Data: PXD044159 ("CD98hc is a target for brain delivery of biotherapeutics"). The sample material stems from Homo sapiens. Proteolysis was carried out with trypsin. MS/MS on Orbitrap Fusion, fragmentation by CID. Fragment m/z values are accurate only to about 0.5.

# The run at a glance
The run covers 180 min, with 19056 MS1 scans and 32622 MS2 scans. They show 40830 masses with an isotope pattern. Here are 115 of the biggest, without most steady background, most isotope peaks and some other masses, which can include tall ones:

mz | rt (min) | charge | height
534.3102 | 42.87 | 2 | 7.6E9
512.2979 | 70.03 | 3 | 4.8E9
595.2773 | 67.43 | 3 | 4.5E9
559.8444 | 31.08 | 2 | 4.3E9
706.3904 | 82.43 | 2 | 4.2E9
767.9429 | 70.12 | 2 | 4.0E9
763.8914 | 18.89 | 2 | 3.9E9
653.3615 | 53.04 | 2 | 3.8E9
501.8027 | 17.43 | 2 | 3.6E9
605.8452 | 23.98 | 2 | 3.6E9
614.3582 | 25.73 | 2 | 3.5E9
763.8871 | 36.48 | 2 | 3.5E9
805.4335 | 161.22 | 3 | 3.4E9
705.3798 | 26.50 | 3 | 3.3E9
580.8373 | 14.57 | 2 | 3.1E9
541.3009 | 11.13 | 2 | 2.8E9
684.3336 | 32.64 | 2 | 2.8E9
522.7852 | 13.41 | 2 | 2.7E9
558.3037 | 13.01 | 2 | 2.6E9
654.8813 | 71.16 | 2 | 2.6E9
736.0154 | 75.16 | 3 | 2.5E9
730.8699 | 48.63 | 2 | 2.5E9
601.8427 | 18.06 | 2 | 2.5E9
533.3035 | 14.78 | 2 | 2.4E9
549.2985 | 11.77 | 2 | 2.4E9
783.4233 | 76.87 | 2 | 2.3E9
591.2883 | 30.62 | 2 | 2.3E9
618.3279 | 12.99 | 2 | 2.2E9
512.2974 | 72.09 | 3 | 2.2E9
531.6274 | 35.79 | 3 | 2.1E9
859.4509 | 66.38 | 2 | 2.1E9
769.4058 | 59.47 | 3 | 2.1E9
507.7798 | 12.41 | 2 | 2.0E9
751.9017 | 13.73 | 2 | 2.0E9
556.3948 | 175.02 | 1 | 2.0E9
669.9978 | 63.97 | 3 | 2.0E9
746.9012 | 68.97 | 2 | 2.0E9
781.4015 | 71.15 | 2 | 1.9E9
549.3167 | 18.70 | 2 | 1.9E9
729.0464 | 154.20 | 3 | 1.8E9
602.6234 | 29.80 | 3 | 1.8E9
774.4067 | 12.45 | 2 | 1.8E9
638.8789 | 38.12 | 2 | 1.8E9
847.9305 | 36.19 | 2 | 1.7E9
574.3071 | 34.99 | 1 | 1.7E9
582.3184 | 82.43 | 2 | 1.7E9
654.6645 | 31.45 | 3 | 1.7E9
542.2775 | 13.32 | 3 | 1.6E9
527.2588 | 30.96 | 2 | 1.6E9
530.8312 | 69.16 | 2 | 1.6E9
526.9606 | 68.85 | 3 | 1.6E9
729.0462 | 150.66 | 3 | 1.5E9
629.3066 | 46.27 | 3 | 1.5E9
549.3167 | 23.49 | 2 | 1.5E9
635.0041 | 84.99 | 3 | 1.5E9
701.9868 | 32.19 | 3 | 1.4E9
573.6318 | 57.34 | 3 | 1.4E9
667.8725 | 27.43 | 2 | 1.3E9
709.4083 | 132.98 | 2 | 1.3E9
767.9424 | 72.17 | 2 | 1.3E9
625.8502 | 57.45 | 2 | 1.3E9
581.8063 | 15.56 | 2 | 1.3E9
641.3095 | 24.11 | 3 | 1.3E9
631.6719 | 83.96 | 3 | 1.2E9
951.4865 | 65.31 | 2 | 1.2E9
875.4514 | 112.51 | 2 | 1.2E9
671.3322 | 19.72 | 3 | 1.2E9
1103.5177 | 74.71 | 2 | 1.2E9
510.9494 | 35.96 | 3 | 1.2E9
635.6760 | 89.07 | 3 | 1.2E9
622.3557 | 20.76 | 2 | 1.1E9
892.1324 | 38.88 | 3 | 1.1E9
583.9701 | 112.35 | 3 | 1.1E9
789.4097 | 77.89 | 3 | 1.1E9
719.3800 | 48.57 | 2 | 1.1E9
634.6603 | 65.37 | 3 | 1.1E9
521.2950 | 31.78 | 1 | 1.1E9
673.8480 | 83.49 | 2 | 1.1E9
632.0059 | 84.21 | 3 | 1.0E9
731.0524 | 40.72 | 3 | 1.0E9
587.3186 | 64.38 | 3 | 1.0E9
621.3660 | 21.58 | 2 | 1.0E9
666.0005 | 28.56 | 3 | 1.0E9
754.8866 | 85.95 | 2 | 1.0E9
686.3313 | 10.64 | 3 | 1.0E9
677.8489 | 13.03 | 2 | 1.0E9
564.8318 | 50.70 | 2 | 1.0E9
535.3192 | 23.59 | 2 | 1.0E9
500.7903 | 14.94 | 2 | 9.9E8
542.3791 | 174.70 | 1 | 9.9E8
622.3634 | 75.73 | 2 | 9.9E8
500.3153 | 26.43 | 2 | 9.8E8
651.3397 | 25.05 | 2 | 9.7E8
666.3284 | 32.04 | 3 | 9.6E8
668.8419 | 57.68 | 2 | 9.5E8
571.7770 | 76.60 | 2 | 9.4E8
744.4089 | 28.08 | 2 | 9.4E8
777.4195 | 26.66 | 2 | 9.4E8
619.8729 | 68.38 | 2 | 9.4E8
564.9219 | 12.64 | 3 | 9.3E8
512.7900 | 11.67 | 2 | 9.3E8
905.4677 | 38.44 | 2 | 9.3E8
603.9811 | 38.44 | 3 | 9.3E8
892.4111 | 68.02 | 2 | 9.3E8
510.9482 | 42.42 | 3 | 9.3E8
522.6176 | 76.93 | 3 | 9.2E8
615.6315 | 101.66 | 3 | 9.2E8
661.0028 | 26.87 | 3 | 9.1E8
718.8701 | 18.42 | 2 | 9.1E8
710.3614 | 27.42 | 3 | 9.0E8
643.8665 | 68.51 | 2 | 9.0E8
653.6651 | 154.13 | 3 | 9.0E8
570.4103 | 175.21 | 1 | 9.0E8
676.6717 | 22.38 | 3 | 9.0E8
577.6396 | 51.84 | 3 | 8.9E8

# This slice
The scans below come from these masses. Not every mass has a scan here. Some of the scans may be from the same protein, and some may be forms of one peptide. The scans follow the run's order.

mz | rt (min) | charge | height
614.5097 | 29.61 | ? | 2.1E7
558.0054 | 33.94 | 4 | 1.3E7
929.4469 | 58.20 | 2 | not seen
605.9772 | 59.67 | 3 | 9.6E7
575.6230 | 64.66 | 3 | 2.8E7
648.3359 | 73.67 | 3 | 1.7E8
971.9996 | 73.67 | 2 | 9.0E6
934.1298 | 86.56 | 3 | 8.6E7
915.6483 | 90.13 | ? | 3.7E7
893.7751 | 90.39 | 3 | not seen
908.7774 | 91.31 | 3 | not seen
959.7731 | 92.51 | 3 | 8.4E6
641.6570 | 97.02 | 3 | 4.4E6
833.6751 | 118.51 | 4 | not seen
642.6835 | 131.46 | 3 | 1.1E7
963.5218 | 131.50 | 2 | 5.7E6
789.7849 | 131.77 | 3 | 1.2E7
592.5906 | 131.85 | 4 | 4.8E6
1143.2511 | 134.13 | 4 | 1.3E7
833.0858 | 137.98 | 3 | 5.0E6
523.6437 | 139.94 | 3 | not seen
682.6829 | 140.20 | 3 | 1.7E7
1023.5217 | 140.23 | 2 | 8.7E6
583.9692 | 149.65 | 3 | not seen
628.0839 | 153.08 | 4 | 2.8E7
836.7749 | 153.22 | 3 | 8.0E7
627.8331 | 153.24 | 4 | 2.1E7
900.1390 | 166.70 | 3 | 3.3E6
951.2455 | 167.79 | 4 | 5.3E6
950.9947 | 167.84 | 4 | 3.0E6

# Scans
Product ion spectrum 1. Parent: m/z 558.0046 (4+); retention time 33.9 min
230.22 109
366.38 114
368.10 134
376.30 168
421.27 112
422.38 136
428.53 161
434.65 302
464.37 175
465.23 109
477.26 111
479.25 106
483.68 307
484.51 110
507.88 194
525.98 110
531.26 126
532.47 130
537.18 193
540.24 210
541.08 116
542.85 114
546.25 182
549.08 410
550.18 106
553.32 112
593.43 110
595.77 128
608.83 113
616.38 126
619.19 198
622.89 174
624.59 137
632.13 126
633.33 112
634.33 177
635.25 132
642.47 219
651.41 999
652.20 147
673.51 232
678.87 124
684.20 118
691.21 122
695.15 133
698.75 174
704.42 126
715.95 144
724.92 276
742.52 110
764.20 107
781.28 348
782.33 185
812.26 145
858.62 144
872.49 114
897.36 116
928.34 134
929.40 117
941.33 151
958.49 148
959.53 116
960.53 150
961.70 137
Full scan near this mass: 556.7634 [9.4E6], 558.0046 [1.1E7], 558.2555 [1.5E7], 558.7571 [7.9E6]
Matches:
1. C(+57.02)RDDSFFGETSHNYHK(+229.16)	confident
Protein: Matrin-3 (MATR3, P43243)
Ions assigned:
376.30 → y1
434.65 → y9+++
483.68 → y10+++
622.89 → y8++
634.33 → b5
651.41 → y9++
724.92 → y10++
781.28 → b6
782.33 → b6 13C
928.34 → b7

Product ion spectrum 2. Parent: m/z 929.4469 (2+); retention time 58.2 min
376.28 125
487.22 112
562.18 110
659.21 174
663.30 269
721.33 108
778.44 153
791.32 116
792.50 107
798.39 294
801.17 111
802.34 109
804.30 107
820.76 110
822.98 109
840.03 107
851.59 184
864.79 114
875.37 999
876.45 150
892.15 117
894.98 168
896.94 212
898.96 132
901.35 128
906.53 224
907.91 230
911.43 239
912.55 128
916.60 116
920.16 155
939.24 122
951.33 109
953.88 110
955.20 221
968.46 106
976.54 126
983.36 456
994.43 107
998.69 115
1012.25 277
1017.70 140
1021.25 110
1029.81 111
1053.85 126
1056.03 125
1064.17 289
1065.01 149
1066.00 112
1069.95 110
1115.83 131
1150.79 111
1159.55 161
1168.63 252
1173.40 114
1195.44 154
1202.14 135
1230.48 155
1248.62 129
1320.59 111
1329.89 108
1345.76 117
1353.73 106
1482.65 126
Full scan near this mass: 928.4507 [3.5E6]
Matches:
1. YVYDSAFHPDTGEK(+229.16)	confident
Protein: Sideroflexin-3 (SFXN3, Q9BWM7)
Ions assigned:
376.28 → y1
487.22 → y2-H2O
562.18 → y3
663.30 → y4
778.44 → y5
798.39 → y12++
875.37 → y6
876.45 → y6 13C
983.36 → b8
994.43 → y7-H2O
1159.55 → y8
1195.44 → b10
1230.48 → y9
1482.65 → b13

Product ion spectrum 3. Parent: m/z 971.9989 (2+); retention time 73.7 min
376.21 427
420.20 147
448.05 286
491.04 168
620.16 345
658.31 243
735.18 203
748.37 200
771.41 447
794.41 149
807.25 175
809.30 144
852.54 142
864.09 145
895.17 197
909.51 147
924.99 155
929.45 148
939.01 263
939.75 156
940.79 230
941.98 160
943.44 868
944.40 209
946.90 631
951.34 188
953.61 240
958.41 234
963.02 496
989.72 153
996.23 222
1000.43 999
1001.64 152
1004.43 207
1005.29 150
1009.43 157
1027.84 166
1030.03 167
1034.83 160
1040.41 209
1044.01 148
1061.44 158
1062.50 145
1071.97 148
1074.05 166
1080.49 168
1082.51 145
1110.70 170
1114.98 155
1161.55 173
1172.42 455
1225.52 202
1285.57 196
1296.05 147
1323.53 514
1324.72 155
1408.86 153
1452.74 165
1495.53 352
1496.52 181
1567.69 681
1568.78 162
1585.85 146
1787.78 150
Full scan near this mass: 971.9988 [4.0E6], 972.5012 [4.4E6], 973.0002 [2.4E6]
Matches:
1. (+229.16)-SMPLIGDHQDEDK(+229.16)	confident
Protein: Synapsin-1 (SYN1, P17600)
Ions assigned:
376.21 → y1
420.20 → a2
448.05 → b2
620.16 → y3
658.31 → b4
735.18 → y4
748.37 → y11++
771.41 → b5
943.44 → b7
944.40 → b7 13C
963.02 → p-H2O++
1000.43 → y6
1080.49 → b8
1172.42 → y8
1285.57 → y9
1323.53 → b10
1324.72 → b10 13C
1452.74 → b11
1495.53 → y11
1496.52 → y11 13C
1567.69 → b12
1568.78 → b12 13C

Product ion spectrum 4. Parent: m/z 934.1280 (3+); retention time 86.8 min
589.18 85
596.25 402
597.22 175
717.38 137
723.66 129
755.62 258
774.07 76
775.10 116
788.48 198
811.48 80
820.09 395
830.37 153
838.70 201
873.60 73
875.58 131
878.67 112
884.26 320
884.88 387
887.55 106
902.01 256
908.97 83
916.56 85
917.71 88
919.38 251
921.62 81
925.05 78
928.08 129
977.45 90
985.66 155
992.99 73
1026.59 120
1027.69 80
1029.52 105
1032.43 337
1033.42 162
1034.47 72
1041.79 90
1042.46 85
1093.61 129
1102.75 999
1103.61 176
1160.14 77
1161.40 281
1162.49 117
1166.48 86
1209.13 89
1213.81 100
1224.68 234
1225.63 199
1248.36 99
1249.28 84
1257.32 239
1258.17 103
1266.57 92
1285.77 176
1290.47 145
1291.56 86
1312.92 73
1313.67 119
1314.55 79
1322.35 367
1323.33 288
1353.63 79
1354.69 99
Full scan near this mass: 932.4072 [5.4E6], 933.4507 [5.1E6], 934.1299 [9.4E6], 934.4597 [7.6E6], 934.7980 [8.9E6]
Matches:
1. (+229.16)-GPPDFSSDEEREPTPVLGSGAAAAGR as its M+1 isotope	fairly confident
Protein: Lamina-associated polypeptide 2, isoforms beta/gamma (TMPO, P42167)
Ions assigned:
596.25 → b4
597.22 → b4 13C
717.38 → y9
755.62 → y16++
788.48 → b12++
820.09 → y17++
830.37 → y10 or b6
884.88 → y18++
887.55 → b14++
928.08 → p-H2O+++
985.66 → y20++ or b16++
1026.59 → y12
1027.69 → y12 13C
1032.43 → b8
1033.42 → b8 13C
1042.46 → b17++
1102.75 → y22++
1160.14 → y23++
1161.40 → b9
1162.49 → b9 13C
1213.81 → b22++
1224.68 → y14
1225.63 → y14 13C
1257.32 → y25++
1290.47 → b10
1291.56 → b10 13C
1312.92 → b25++
1353.63 → y15

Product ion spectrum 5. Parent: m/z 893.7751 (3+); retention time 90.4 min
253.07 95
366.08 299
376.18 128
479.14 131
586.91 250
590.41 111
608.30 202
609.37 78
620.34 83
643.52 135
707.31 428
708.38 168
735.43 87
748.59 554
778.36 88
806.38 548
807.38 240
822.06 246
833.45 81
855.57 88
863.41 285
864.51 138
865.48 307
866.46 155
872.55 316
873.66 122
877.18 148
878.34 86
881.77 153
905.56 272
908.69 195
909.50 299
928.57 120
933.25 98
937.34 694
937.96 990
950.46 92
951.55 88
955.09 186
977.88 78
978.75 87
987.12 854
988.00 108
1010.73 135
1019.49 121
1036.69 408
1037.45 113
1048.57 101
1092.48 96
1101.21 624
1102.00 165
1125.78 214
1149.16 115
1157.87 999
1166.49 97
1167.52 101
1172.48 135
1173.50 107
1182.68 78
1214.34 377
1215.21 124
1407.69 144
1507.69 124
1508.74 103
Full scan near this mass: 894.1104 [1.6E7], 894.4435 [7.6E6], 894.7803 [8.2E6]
Relative to scan 3, this peptide measures about 736.32 Da heavier. Shared peaks include that scan's y1, y3, y4, y8 and y11++. Moved by the same mass: that scan's b5 to 1507.69 (b14 here).
Matches:
1. DHIIEVVGSSM(+15.99)PLIGDHQDEDK(+229.16)	confident
Protein: Synapsin-1 (SYN1, P17600)
Ions assigned:
253.07 → b2
366.08 → b3
376.18 → y1
479.14 → b4
586.91 → y8++
608.30 → b5
609.37 → b5 13C
620.34 → y3
707.31 → b6
708.38 → b6 13C
735.43 → y4
748.59 → y11++
778.36 → a7
806.38 → b7
807.38 → b7 13C
822.06 → y12++
855.57 → y21+++
863.41 → y5 or b8
865.48 → y13++
908.69 → y14++ or b17++
928.57 → y15-H2O++
937.34 → y15++
950.46 → b9
977.88 → y16-H2O++
987.12 → y16++
1019.49 → b10-H2O
1036.69 → y17++
1101.21 → y18++
1157.87 → y19++
1166.49 → b11-H2O
1172.48 → y8
1173.50 → y8 13C
1214.34 → y20++
1507.69 → b14
1508.74 → b14 13C

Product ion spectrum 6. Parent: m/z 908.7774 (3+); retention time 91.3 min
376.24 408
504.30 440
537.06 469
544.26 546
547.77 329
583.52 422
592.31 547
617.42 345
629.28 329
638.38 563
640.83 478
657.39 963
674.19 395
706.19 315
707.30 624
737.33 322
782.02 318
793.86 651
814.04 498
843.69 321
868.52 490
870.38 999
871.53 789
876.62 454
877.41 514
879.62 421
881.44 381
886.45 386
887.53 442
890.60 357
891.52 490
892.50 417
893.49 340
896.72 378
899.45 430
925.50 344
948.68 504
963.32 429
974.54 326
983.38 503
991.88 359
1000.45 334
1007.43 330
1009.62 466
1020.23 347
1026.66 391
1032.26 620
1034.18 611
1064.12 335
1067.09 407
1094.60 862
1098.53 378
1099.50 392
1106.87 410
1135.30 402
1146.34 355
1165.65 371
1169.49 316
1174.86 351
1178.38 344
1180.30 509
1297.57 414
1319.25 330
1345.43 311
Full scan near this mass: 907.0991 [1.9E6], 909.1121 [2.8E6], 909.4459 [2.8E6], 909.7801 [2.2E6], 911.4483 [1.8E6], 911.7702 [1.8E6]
Matches:
1. (+229.16)-SVQLPNDDAQFDASHYDSEK(+229.16)	confident
Protein: Histone-binding protein RBBP4 (RBBP4, Q09028)
Ions assigned:
376.24 → y1
544.26 → b3
592.31 → y3
657.39 → b4
707.30 → y4
814.04 → y12++
868.52 → b6
870.38 → y5
1007.43 → y6
1009.62 → b16++
1067.09 → b17++
1094.60 → y7
1098.53 → b8
1165.65 → y8
1169.49 → b9
1297.57 → b10

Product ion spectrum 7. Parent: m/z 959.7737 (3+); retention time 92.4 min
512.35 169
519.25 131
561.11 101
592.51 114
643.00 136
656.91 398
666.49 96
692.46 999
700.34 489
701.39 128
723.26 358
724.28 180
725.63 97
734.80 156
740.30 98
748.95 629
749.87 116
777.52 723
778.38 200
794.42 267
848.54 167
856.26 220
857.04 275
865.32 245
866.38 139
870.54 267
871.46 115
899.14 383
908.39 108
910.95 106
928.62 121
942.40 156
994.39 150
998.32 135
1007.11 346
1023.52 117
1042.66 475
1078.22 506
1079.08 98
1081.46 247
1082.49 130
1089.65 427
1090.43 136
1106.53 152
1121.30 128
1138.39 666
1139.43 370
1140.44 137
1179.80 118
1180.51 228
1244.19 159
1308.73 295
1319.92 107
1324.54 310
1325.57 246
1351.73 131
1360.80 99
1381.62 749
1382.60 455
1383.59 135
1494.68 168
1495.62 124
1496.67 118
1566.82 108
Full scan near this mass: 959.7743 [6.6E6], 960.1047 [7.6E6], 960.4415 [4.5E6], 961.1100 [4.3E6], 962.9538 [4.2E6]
Matches:
1. (+229.16)-AGQVDAHDC(+57.02)EALGWGSEAAGFQESR	confident
Protein: Transmembrane protein 204 (TMEM204, Q9BSN7)
Ions assigned:
512.35 → b8++
519.25 → y4
592.51 → b9++
656.91 → b10++
692.46 → b11++
700.34 → b5
701.39 → b5 13C
723.26 → y6
724.28 → y6 13C
748.95 → b12++
777.52 → b13++
794.42 → y7
865.32 → y8
866.38 → y8 13C
870.54 → b14++
899.14 → b15++
908.39 → b7
942.40 → b16++
994.39 → y9
1007.11 → b17++
1023.52 → b8
1042.66 → b18++
1078.22 → b19++
1081.46 → y10
1082.49 → y10 13C
1089.65 → y20++
1106.53 → b20++
1138.39 → y11
1139.43 → y11 13C
1180.51 → b21++
1244.19 → b22++
1308.73 → b23++
1324.54 → y12
1325.57 → y12 13C
1381.62 → y13
1382.60 → y13 13C
1494.68 → y14
1495.62 → y14 13C

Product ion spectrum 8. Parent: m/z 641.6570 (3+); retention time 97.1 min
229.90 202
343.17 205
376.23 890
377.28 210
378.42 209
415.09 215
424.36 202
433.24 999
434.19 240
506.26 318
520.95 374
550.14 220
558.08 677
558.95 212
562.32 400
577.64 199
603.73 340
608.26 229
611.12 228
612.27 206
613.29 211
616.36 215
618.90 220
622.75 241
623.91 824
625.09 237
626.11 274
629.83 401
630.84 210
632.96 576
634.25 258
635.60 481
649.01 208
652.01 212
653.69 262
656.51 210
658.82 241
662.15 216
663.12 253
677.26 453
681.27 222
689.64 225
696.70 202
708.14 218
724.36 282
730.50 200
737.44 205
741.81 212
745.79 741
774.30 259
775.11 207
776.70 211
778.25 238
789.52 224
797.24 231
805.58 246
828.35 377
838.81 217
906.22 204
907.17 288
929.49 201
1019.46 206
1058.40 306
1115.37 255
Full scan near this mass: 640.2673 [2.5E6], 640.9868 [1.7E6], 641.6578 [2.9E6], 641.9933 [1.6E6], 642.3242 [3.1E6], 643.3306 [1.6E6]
Matches:
1. (+229.16)-LPQMETEGMDEGK(+229.16)	confident
Protein: E3 ubiquitin-protein ligase UBR4 (UBR4, Q5T4S7)
Ions assigned:
343.17 → b1
376.23 → y1
377.28 → y1 13C
433.24 → y2
434.19 → y2 13C
520.95 → b7-H2O++
558.08 → b8++
562.32 → y3
623.91 → b9++
635.60 → p-H2O+++
677.26 → y4
681.27 → b10++ or b4-H2O
745.79 → b11++
774.30 → b12++
828.35 → b5
929.49 → b6
1058.40 → b7

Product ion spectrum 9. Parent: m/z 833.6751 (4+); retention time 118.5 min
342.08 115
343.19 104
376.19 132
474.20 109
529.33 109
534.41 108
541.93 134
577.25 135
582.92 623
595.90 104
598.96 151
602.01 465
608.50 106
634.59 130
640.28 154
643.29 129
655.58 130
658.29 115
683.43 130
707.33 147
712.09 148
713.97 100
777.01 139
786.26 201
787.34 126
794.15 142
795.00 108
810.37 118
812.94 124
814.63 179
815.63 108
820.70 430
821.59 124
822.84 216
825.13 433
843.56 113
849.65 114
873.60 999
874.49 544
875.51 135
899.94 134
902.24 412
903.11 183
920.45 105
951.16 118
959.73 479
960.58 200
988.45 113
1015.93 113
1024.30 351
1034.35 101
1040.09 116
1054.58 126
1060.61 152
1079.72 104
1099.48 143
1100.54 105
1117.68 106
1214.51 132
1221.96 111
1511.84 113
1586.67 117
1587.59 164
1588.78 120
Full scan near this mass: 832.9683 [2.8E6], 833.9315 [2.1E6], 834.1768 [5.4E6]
Matches:
1. (+229.16)-IGEEQSPEDAEDGPPELLFIHGGHTAK(+229.16)	confident
Protein: Histone-binding protein RBBP4 (RBBP4, Q09028)
Ions assigned:
376.19 → y1
529.33 → b3
582.92 → y14+++
602.01 → y15+++
640.28 → b4-H2O or y16+++
655.58 → y10++
658.29 → b4
712.09 → y11++
786.26 → b5
787.34 → b5 13C
794.15 → b13++
820.70 → y21+++
825.13 → y13++
849.65 → y22+++
873.60 → y14++
902.24 → y15++
959.73 → y16++
1024.30 → y17++
1099.48 → b8
1100.54 → b8 13C
1214.51 → b9
1586.67 → b13

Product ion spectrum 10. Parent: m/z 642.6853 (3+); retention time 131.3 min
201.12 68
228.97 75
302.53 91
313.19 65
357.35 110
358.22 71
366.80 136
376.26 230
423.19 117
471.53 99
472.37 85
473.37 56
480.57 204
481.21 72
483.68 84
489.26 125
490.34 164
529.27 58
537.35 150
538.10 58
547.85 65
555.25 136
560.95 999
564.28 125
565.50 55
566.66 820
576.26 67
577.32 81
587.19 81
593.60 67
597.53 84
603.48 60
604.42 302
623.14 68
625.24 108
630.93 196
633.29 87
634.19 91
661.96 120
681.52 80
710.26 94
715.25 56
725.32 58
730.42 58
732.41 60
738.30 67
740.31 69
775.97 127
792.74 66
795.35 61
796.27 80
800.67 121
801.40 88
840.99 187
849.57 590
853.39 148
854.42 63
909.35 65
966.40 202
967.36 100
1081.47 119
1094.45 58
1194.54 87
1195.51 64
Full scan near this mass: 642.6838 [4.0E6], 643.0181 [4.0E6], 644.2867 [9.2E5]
Matches:
1. DLPPDTTLLDLQNNK(+229.16)	confident
Protein: Decorin (DCN, P07585)
Ions assigned:
201.12 → a2
228.97 → b2
366.80 → y4++
376.26 → y1
423.19 → b4
483.68 → b9++
490.34 → y2
537.35 → y7++
538.10 → b5
604.42 → y3
661.96 → b12++
732.41 → y4
740.31 → b7
775.97 → b14++
801.40 → y12++
849.57 → y13++
853.39 → b8
854.42 → b8 13C
966.40 → b9
967.36 → b9 13C
1081.47 → b10
1194.54 → b11
1195.51 → b11 13C

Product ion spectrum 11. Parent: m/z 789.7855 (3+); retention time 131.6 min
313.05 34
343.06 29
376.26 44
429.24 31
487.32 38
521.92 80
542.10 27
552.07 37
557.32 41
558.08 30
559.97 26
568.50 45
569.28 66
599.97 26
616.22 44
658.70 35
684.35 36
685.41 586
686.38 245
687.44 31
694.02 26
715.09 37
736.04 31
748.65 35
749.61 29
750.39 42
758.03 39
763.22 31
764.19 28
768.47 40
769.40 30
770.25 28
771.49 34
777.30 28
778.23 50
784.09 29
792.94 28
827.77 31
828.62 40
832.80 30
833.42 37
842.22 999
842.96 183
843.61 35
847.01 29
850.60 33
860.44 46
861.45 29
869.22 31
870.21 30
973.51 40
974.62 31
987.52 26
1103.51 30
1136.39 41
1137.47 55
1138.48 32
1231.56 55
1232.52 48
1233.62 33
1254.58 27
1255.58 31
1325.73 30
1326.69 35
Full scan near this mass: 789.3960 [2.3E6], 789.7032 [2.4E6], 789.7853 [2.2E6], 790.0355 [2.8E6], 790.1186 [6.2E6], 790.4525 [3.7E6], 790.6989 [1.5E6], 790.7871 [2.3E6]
Matches:
1. EIEGEEIEIVLAK(+229.16)PPDK(+229.16)	confident
Protein: Heterogeneous nuclear ribonucleoprotein R (HNRNPR, O43390)
Ions assigned:
376.26 → y1
429.24 → b4
521.92 → b9++ or y5++
685.41 → y4
686.38 → y4 13C
842.22 → b13++
1254.58 → b11

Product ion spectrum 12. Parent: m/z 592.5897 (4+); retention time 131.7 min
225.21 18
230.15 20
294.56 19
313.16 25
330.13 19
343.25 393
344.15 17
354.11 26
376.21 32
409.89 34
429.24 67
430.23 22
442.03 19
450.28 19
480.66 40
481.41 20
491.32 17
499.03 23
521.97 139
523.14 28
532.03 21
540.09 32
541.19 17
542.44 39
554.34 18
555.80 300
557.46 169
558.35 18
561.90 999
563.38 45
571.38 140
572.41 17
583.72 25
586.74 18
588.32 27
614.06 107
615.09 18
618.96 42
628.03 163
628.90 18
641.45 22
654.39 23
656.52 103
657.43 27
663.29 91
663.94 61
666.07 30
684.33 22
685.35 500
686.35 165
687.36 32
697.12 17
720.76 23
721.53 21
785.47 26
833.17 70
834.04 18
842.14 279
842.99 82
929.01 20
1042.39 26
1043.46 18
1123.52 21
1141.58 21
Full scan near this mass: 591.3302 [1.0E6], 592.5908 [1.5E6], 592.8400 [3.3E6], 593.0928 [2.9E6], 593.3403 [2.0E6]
Same neutral mass as scan 11, in a different charge state and at about the same time. Recurring here: that scan's b4, b13++, y1 and y4.
Matches:
1. EIEGEEIEIVLAK(+229.16)PPDK(+229.16)	confident
Protein: Heterogeneous nuclear ribonucleoprotein R (HNRNPR, O43390)
Ions assigned:
343.25 → y4++
354.11 → b3-H2O
376.21 → y1
429.24 → b4
430.23 → b4 13C
521.97 → b9++ or y5++
557.46 → y6++
571.38 → b10++ or y3-NH3
588.32 → y3
614.06 → y7++
618.96 → b11-H2O++
628.03 → b11++
663.29 → b12++ or y8++
685.35 → y4
686.35 → y4 13C
842.14 → b13++
1042.39 → b9
1043.46 → b9 13C
1123.52 → b10-H2O
1141.58 → b10

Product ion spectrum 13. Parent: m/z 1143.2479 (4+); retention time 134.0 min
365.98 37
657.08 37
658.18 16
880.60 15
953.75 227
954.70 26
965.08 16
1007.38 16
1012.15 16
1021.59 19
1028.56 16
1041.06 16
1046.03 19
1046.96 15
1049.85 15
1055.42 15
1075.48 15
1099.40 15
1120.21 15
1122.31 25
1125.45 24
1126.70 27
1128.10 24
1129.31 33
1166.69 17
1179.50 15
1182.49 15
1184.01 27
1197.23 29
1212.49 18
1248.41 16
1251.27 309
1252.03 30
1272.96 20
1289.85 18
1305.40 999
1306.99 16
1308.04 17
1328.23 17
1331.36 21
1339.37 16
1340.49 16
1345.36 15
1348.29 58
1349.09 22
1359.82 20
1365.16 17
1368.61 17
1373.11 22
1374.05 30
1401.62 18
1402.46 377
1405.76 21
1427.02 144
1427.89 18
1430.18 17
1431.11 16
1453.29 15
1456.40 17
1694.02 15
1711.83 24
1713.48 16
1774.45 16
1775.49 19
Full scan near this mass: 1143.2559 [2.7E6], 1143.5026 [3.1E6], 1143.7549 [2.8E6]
Matches: none found

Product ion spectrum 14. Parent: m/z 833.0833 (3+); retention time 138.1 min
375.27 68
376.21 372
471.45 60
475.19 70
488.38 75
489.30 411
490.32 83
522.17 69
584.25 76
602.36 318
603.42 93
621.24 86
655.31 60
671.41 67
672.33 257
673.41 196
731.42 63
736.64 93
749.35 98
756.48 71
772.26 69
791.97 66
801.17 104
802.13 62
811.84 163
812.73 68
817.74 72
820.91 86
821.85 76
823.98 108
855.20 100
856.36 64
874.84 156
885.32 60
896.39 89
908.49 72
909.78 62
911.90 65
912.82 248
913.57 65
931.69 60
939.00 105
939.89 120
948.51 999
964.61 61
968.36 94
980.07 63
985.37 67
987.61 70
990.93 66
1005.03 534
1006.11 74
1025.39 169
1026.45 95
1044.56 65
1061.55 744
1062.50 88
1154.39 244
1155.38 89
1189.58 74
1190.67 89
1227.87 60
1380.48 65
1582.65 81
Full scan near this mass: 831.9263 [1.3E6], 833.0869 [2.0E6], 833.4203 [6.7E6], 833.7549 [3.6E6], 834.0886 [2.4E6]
Matches:
1. TGEAYVQFEEPEMANQALLK(+229.16)	confident
Protein: G-rich sequence factor 1 (GRSF1, Q12849)
Ions assigned:
376.21 → y1
489.30 → y2
490.32 → y2 13C
522.17 → b5
602.36 → y3
603.42 → y3 13C
621.24 → b6
672.33 → y10++
673.41 → y4
736.64 → y11++
749.35 → b7
756.48 → b13++
791.97 → b14++
801.17 → y12++
874.84 → y13++
896.39 → b8
912.82 → b16++
939.00 → y14++
939.89 → b17-H2O++ or b17-NH3++
948.51 → b17++
1005.03 → b18++
1025.39 → b9
1026.45 → b9 13C
1061.55 → b19++
1154.39 → b10
1155.38 → b10 13C
1189.58 → y19-H2O++
1380.48 → b12
1582.65 → b14

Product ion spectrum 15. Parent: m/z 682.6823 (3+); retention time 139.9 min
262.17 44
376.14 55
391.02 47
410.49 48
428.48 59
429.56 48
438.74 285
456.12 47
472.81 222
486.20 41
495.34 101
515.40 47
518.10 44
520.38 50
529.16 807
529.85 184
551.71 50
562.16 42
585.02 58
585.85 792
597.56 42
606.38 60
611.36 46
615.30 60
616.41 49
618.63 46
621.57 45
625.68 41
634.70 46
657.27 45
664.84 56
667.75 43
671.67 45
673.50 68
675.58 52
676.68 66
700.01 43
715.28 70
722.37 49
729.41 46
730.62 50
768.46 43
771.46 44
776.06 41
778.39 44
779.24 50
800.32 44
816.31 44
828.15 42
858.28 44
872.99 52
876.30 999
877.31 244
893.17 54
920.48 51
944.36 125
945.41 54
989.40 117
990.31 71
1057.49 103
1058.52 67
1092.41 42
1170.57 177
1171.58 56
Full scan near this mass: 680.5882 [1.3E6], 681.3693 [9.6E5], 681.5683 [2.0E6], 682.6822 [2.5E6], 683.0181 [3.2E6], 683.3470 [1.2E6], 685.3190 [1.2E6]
Matches:
1. (+229.16)-ENEITGALLPC(+57.02)LDESR	confident
Protein: Deoxynucleoside triphosphate triphosphohydrolase SAMHD1 (SAMHD1, Q9Y3Z3)
Ions assigned:
262.17 → y2
391.02 → y3
438.74 → y7++
456.12 → b2-NH3
472.81 → b7++
495.34 → y8++
529.16 → b8++
551.71 → y9++
585.85 → b9++
715.28 → b4
779.24 → y6
816.31 → b5
858.28 → y7-H2O
876.30 → y7
877.31 → y7 13C
944.36 → b7
945.41 → b7 13C
989.40 → y8
990.31 → y8 13C
1057.49 → b8
1058.52 → b8 13C
1170.57 → b9
1171.58 → b9 13C

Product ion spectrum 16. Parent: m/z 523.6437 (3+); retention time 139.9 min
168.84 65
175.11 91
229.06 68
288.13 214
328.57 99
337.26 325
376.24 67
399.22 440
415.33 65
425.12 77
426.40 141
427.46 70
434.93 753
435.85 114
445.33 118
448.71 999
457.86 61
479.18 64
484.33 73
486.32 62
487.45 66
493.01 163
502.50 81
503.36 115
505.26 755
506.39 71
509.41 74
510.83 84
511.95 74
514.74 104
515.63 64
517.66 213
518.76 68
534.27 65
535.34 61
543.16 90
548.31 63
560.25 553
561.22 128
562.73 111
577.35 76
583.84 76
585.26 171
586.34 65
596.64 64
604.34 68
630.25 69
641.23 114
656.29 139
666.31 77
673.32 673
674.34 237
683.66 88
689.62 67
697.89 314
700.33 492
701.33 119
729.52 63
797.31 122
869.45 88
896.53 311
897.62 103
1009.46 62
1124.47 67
Matches:
1. (+229.16)-EIIDPVLDR(+0.98)IR	fairly confident
Protein: Tubulin alpha-4A chain (TUBA4A, P68366)
Ions assigned:
175.11 → y1
288.13 → y2
337.26 → y5++
399.22 → b5++
426.40 → y7-H2O++
434.93 → y7++
445.33 → y3
448.71 → b6++
493.01 → y8++
505.26 → b7++
517.66 → p-H2O+++
543.16 → y4-NH3
560.25 → y4
561.22 → y4 13C
562.73 → b8++
585.26 → b3
586.34 → b3 13C
641.23 → b9++
656.29 → y5-NH3
673.32 → y5
674.34 → y5 13C
697.89 → b10++
700.33 → b4
701.33 → b4 13C
797.31 → b5
869.45 → y7
896.53 → b6
897.62 → b6 13C
1009.46 → b7
1124.47 → b8

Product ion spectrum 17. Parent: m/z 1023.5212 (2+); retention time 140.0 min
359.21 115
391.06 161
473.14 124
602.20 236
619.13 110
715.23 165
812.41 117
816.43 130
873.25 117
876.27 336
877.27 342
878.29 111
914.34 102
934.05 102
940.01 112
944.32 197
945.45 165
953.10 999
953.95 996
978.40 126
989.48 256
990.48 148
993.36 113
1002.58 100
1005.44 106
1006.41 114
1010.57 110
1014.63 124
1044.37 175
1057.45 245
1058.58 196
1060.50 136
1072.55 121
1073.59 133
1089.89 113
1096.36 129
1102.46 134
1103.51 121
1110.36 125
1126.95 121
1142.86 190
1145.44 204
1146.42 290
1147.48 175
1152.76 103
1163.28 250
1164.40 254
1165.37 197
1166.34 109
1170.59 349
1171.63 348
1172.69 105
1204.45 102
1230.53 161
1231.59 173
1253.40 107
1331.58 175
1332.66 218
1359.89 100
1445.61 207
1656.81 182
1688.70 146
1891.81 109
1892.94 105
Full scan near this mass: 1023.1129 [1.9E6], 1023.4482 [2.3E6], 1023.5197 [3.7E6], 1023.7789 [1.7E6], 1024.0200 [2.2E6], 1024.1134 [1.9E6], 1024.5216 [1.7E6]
The same neutral mass as scan 15, in a different charge state and at about the same time. The peaks in common include that scan's b4, b5, b7, b8, b9, y3, y7 and y8.
Matches:
1. (+229.16)-ENEITGALLPC(+57.02)LDESR	confident
Protein: Deoxynucleoside triphosphate triphosphohydrolase SAMHD1 (SAMHD1, Q9Y3Z3)
Ions assigned:
359.21 → b1
391.06 → y3
473.14 → b2
602.20 → b3
619.13 → y5
715.23 → b4
816.43 → b5
873.25 → b6
876.27 → y7
944.32 → b7
989.48 → y8
990.48 → y8 13C
1014.63 → p-H2O++
1057.45 → b8
1058.58 → b8 13C
1102.46 → y9
1170.59 → b9
1230.53 → y11
1331.58 → y12

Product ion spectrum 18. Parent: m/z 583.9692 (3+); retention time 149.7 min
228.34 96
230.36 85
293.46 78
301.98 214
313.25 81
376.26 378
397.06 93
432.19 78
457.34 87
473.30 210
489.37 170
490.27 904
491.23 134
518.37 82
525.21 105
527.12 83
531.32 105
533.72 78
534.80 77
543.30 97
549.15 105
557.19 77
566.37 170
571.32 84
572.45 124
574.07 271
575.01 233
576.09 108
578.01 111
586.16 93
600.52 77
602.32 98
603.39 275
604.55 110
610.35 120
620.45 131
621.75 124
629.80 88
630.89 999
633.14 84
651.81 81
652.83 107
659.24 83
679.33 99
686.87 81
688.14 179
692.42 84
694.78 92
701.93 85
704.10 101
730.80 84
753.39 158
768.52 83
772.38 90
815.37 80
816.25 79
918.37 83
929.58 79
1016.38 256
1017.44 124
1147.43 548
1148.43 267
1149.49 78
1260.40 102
Matches:
1. (+42.01)-M(+15.99)EPSVIM(+15.99)GNDIIK(+229.16)	leaning
Protein: Isoform 2 of UAP56-interacting factor (FYTTD1, Q96QD9-2), if the peptide is right
Ions assigned:
376.26 → y1
432.19 → b7++
489.37 → y2
518.37 → y7++
578.01 → p-H2O+++
602.32 → b5 or y3
630.89 → b11++
688.14 → b12++

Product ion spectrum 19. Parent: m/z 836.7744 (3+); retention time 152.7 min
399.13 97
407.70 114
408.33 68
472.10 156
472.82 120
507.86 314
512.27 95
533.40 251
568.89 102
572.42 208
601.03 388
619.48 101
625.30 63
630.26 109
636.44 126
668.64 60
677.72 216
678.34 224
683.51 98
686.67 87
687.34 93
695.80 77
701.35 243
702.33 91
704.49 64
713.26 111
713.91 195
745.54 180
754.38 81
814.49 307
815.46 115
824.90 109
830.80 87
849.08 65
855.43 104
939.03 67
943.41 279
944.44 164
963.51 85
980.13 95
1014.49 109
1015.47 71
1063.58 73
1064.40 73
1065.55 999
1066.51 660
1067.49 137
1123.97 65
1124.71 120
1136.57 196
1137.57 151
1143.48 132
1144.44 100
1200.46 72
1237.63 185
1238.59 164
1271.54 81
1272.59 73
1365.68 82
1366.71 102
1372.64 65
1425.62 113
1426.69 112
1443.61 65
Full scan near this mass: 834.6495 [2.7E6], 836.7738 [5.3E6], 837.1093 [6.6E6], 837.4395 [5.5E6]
Matches:
1. (+229.16)-EAAEAIEAEGATAPLTELLHSR	confident
Protein: Catenin beta-1 (CTNNB1, P35222)
Ions assigned:
399.13 → y3
507.86 → b8++
512.27 → y4
533.40 → y9++
568.89 → y10++
572.42 → b9++
601.03 → b10++
619.48 → y11++
625.30 → y5
630.26 → b4
636.44 → b11++
683.51 → y13++
687.34 → b12++
701.35 → b5
702.33 → b5 13C
713.26 → b13-H2O++
754.38 → y6
814.49 → b6
815.46 → b6 13C
830.80 → p-H2O+++
855.43 → y7
943.41 → b7
944.44 → b7 13C
1014.49 → b8
1015.47 → b8 13C
1065.55 → y9
1066.51 → y9 13C
1123.97 → b20++
1136.57 → y10
1137.57 → y10 13C
1143.48 → b9
1144.44 → b9 13C
1200.46 → b10
1237.63 → y11
1238.59 → y11 13C
1271.54 → b11
1272.59 → b11 13C
1365.68 → y13
1372.64 → b12
1425.62 → b13-H2O
1426.69 → b13-H2O 13C
1443.61 → b13

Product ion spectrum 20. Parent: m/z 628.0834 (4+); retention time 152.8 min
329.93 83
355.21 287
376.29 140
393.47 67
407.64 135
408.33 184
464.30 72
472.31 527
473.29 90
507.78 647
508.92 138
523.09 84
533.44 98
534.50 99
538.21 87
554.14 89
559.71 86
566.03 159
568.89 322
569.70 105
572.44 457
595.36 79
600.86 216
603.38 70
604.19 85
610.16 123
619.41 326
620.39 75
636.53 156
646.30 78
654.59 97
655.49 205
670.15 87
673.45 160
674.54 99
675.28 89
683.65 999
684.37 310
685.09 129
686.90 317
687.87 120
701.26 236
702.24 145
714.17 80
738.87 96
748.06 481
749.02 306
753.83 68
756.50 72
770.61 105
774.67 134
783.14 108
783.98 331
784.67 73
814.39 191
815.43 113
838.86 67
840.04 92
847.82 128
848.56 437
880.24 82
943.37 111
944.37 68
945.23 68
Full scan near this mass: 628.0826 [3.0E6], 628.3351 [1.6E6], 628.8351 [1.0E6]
Matches:
1. (+229.16)-EAAEAIEAEGATAPLTELLHSR as its M+1 isotope	tentative
Protein: Catenin beta-1 (CTNNB1, P35222), if the peptide is right
Ions assigned:
533.44 → y9++
568.89 → y10++
603.38 → y17+++
619.41 → y11++
636.53 → b11++
683.65 → y13++
686.90 → b12++
701.26 → b5
748.06 → y14++
814.39 → b6
815.43 → b6 13C
838.86 → y16-H2O++
847.82 → y16++
943.37 → b7
944.37 → b7 13C

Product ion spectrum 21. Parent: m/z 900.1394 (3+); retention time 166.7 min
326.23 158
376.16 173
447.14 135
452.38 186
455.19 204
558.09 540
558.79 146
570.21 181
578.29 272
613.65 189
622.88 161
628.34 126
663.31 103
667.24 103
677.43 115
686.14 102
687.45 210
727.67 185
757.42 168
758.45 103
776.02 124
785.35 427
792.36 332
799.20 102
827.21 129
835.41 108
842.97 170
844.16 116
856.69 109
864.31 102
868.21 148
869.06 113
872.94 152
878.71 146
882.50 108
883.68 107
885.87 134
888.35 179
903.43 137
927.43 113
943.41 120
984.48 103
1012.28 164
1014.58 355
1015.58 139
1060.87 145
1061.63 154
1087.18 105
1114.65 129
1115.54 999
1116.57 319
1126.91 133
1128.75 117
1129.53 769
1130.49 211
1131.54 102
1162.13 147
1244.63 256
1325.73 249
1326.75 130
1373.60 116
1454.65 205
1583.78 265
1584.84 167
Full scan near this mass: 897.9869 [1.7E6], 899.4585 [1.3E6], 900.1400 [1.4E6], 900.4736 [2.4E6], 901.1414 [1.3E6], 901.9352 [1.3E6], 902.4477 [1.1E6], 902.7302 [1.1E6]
Matches:
1. (+229.16)-VVTVEWADPVEEPDPEVMAK(+229.16)	confident
Protein: Heterogeneous nuclear ribonucleoprotein R (HNRNPR, O43390)
Ions assigned:
376.16 → y1
447.14 → y2
452.38 → y6++
558.09 → y8++
578.29 → y3
622.88 → y9++
628.34 → b4
663.31 → b10++
677.43 → y4
687.45 → y10++
757.42 → b5
758.45 → b5 13C
785.35 → y12++
792.36 → b12++
842.97 → y13++
878.71 → y14++
903.43 → y6
943.41 → b6
1014.58 → b7
1015.58 → b7 13C
1060.87 → b17++
1115.54 → y8
1116.57 → y8 13C
1129.53 → b8
1130.49 → b8 13C
1162.13 → b19++
1244.63 → y9
1325.73 → b10
1326.75 → b10 13C
1373.60 → y10
1454.65 → b11 or y11-H2O
1583.78 → b12
1584.84 → b12 13C

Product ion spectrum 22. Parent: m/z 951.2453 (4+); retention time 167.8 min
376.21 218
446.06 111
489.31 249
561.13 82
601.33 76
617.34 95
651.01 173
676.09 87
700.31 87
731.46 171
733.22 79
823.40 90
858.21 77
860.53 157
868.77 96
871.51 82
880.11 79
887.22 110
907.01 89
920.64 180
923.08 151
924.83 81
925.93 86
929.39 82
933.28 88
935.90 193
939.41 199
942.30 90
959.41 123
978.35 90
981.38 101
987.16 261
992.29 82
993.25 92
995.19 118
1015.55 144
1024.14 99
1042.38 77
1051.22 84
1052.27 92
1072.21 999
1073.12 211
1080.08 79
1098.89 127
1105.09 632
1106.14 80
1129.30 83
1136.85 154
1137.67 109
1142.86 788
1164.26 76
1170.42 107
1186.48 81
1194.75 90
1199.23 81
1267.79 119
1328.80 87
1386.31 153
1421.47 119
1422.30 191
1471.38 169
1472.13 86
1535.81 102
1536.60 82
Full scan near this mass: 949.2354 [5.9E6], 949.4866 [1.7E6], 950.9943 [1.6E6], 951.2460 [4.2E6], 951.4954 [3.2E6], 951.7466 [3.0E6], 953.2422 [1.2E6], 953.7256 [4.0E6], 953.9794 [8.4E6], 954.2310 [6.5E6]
Matches:
1. (+229.16)-REVLVEDMVSQEEAQGLPSSELDAVENQLK(+229.16) as its M+1 isotope	confident
Protein: Zinc finger protein 24 (ZNF24, P17028)
Ions assigned:
376.21 → y1
489.31 → y2
601.33 → b8++
617.34 → y3
651.01 → b9++
731.46 → y4
860.53 → y5
923.08 → b14++
959.41 → y6
987.16 → b15++
1015.55 → b16++
1072.21 → b17++
1164.26 → b19++
1328.80 → b22++
1386.31 → b23++
1471.38 → b25++
1535.81 → b26++

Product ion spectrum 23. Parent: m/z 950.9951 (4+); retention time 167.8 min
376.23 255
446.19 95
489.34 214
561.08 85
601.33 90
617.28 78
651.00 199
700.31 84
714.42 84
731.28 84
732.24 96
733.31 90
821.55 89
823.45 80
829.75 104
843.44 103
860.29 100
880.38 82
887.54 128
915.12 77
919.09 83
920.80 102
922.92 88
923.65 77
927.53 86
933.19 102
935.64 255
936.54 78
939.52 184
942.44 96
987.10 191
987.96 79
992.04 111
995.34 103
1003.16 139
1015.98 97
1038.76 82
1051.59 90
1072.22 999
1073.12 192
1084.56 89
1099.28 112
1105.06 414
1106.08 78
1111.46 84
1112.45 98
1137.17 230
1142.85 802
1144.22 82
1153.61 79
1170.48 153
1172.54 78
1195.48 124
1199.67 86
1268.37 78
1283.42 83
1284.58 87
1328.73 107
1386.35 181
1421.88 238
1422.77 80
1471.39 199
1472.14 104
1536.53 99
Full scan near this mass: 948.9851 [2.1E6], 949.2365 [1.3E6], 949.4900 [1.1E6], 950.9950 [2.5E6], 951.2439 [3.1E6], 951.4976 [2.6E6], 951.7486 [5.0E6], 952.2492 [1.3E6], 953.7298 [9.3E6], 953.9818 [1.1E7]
Matches:
1. (+229.16)-REVLVEDMVSQEEAQGLPSSELDAVENQLK(+229.16)	confident
Protein: Zinc finger protein 24 (ZNF24, P17028)
Ions assigned:
376.23 → y1
489.34 → y2
601.33 → b8++
617.28 → y3
651.00 → b9++
714.42 → y4-NH3
731.28 → y4
843.44 → y5-NH3
860.29 → y5
887.54 → b13++
915.12 → y15++
922.92 → b14++
987.10 → b15++
1015.98 → b16++
1072.22 → b17++
1328.73 → b22++
1386.35 → b23++
1421.88 → b24++
1471.39 → b25++

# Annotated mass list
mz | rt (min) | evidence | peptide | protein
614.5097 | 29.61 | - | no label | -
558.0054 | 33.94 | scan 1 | C(+57.02)RDDSFFGETSHNYHK(+229.16) | MATR3
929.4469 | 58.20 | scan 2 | YVYDSAFHPDTGEK(+229.16) | SFXN3
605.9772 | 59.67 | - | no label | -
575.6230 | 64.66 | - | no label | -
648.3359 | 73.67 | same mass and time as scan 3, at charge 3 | (+229.16)-SMPLIGDHQDEDK(+229.16) | SYN1
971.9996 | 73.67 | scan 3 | (+229.16)-SMPLIGDHQDEDK(+229.16) | SYN1
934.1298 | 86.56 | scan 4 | (+229.16)-GPPDFSSDEEREPTPVLGSGAAAAGR as its M+1 isotope | TMPO
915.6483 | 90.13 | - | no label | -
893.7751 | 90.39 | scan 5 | DHIIEVVGSSM(+15.99)PLIGDHQDEDK(+229.16) | SYN1
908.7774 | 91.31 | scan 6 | (+229.16)-SVQLPNDDAQFDASHYDSEK(+229.16) | RBBP4
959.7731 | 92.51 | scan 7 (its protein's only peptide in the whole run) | (+229.16)-AGQVDAHDC(+57.02)EALGWGSEAAGFQESR | TMEM204 (rests on one peptide)
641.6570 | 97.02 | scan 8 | (+229.16)-LPQMETEGMDEGK(+229.16) | UBR4
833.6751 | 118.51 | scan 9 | (+229.16)-IGEEQSPEDAEDGPPELLFIHGGHTAK(+229.16) | RBBP4
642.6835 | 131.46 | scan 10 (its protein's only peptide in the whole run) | DLPPDTTLLDLQNNK(+229.16) | DCN (rests on one peptide)
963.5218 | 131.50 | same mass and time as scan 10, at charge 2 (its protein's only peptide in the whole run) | DLPPDTTLLDLQNNK(+229.16) | DCN (rests on one peptide)
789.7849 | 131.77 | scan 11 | EIEGEEIEIVLAK(+229.16)PPDK(+229.16) | HNRNPR
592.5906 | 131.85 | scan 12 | EIEGEEIEIVLAK(+229.16)PPDK(+229.16) | HNRNPR
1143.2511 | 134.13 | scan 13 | no label | -
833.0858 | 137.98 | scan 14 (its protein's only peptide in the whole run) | TGEAYVQFEEPEMANQALLK(+229.16) | GRSF1 (rests on one peptide)
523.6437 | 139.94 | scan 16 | (+229.16)-EIIDPVLDR(+0.98)IR | TUBA4A
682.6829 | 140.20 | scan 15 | (+229.16)-ENEITGALLPC(+57.02)LDESR | SAMHD1
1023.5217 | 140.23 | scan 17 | (+229.16)-ENEITGALLPC(+57.02)LDESR | SAMHD1
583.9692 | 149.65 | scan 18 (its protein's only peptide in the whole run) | (+42.01)-M(+15.99)EPSVIM(+15.99)GNDIIK(+229.16) (uncertain) | FYTTD1, if the peptide is right (rests on one peptide)
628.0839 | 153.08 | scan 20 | (+229.16)-EAAEAIEAEGATAPLTELLHSR as its M+1 isotope (only a guess) | CTNNB1, if the peptide is right
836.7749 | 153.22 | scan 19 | (+229.16)-EAAEAIEAEGATAPLTELLHSR | CTNNB1
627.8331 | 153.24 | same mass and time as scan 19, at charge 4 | (+229.16)-EAAEAIEAEGATAPLTELLHSR | CTNNB1
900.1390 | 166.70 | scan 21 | (+229.16)-VVTVEWADPVEEPDPEVMAK(+229.16) | HNRNPR
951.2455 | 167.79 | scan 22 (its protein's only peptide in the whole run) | (+229.16)-REVLVEDMVSQEEAQGLPSSELDAVENQLK(+229.16) as its M+1 isotope | ZNF24 (rests on one peptide)
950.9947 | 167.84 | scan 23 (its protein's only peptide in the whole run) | (+229.16)-REVLVEDMVSQEEAQGLPSSELDAVENQLK(+229.16) | ZNF24 (rests on one peptide)

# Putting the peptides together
- Scans 3 and 5: 2 peptides of Synapsin-1 (SYN1, P17600). These scans cover residues 382-403 of its 705 residues.
- Scans 6 and 9: 2 peptides of Histone-binding protein RBBP4 (RBBP4, Q09028). These scans cover residues 83-102 and 350-376 of its 425 residues.
- Scans 11, 12 and 21: 2 peptides of Heterogeneous nuclear ribonucleoprotein R (HNRNPR, O43390). These scans cover residues 320-339 and 398-414 of its 633 residues.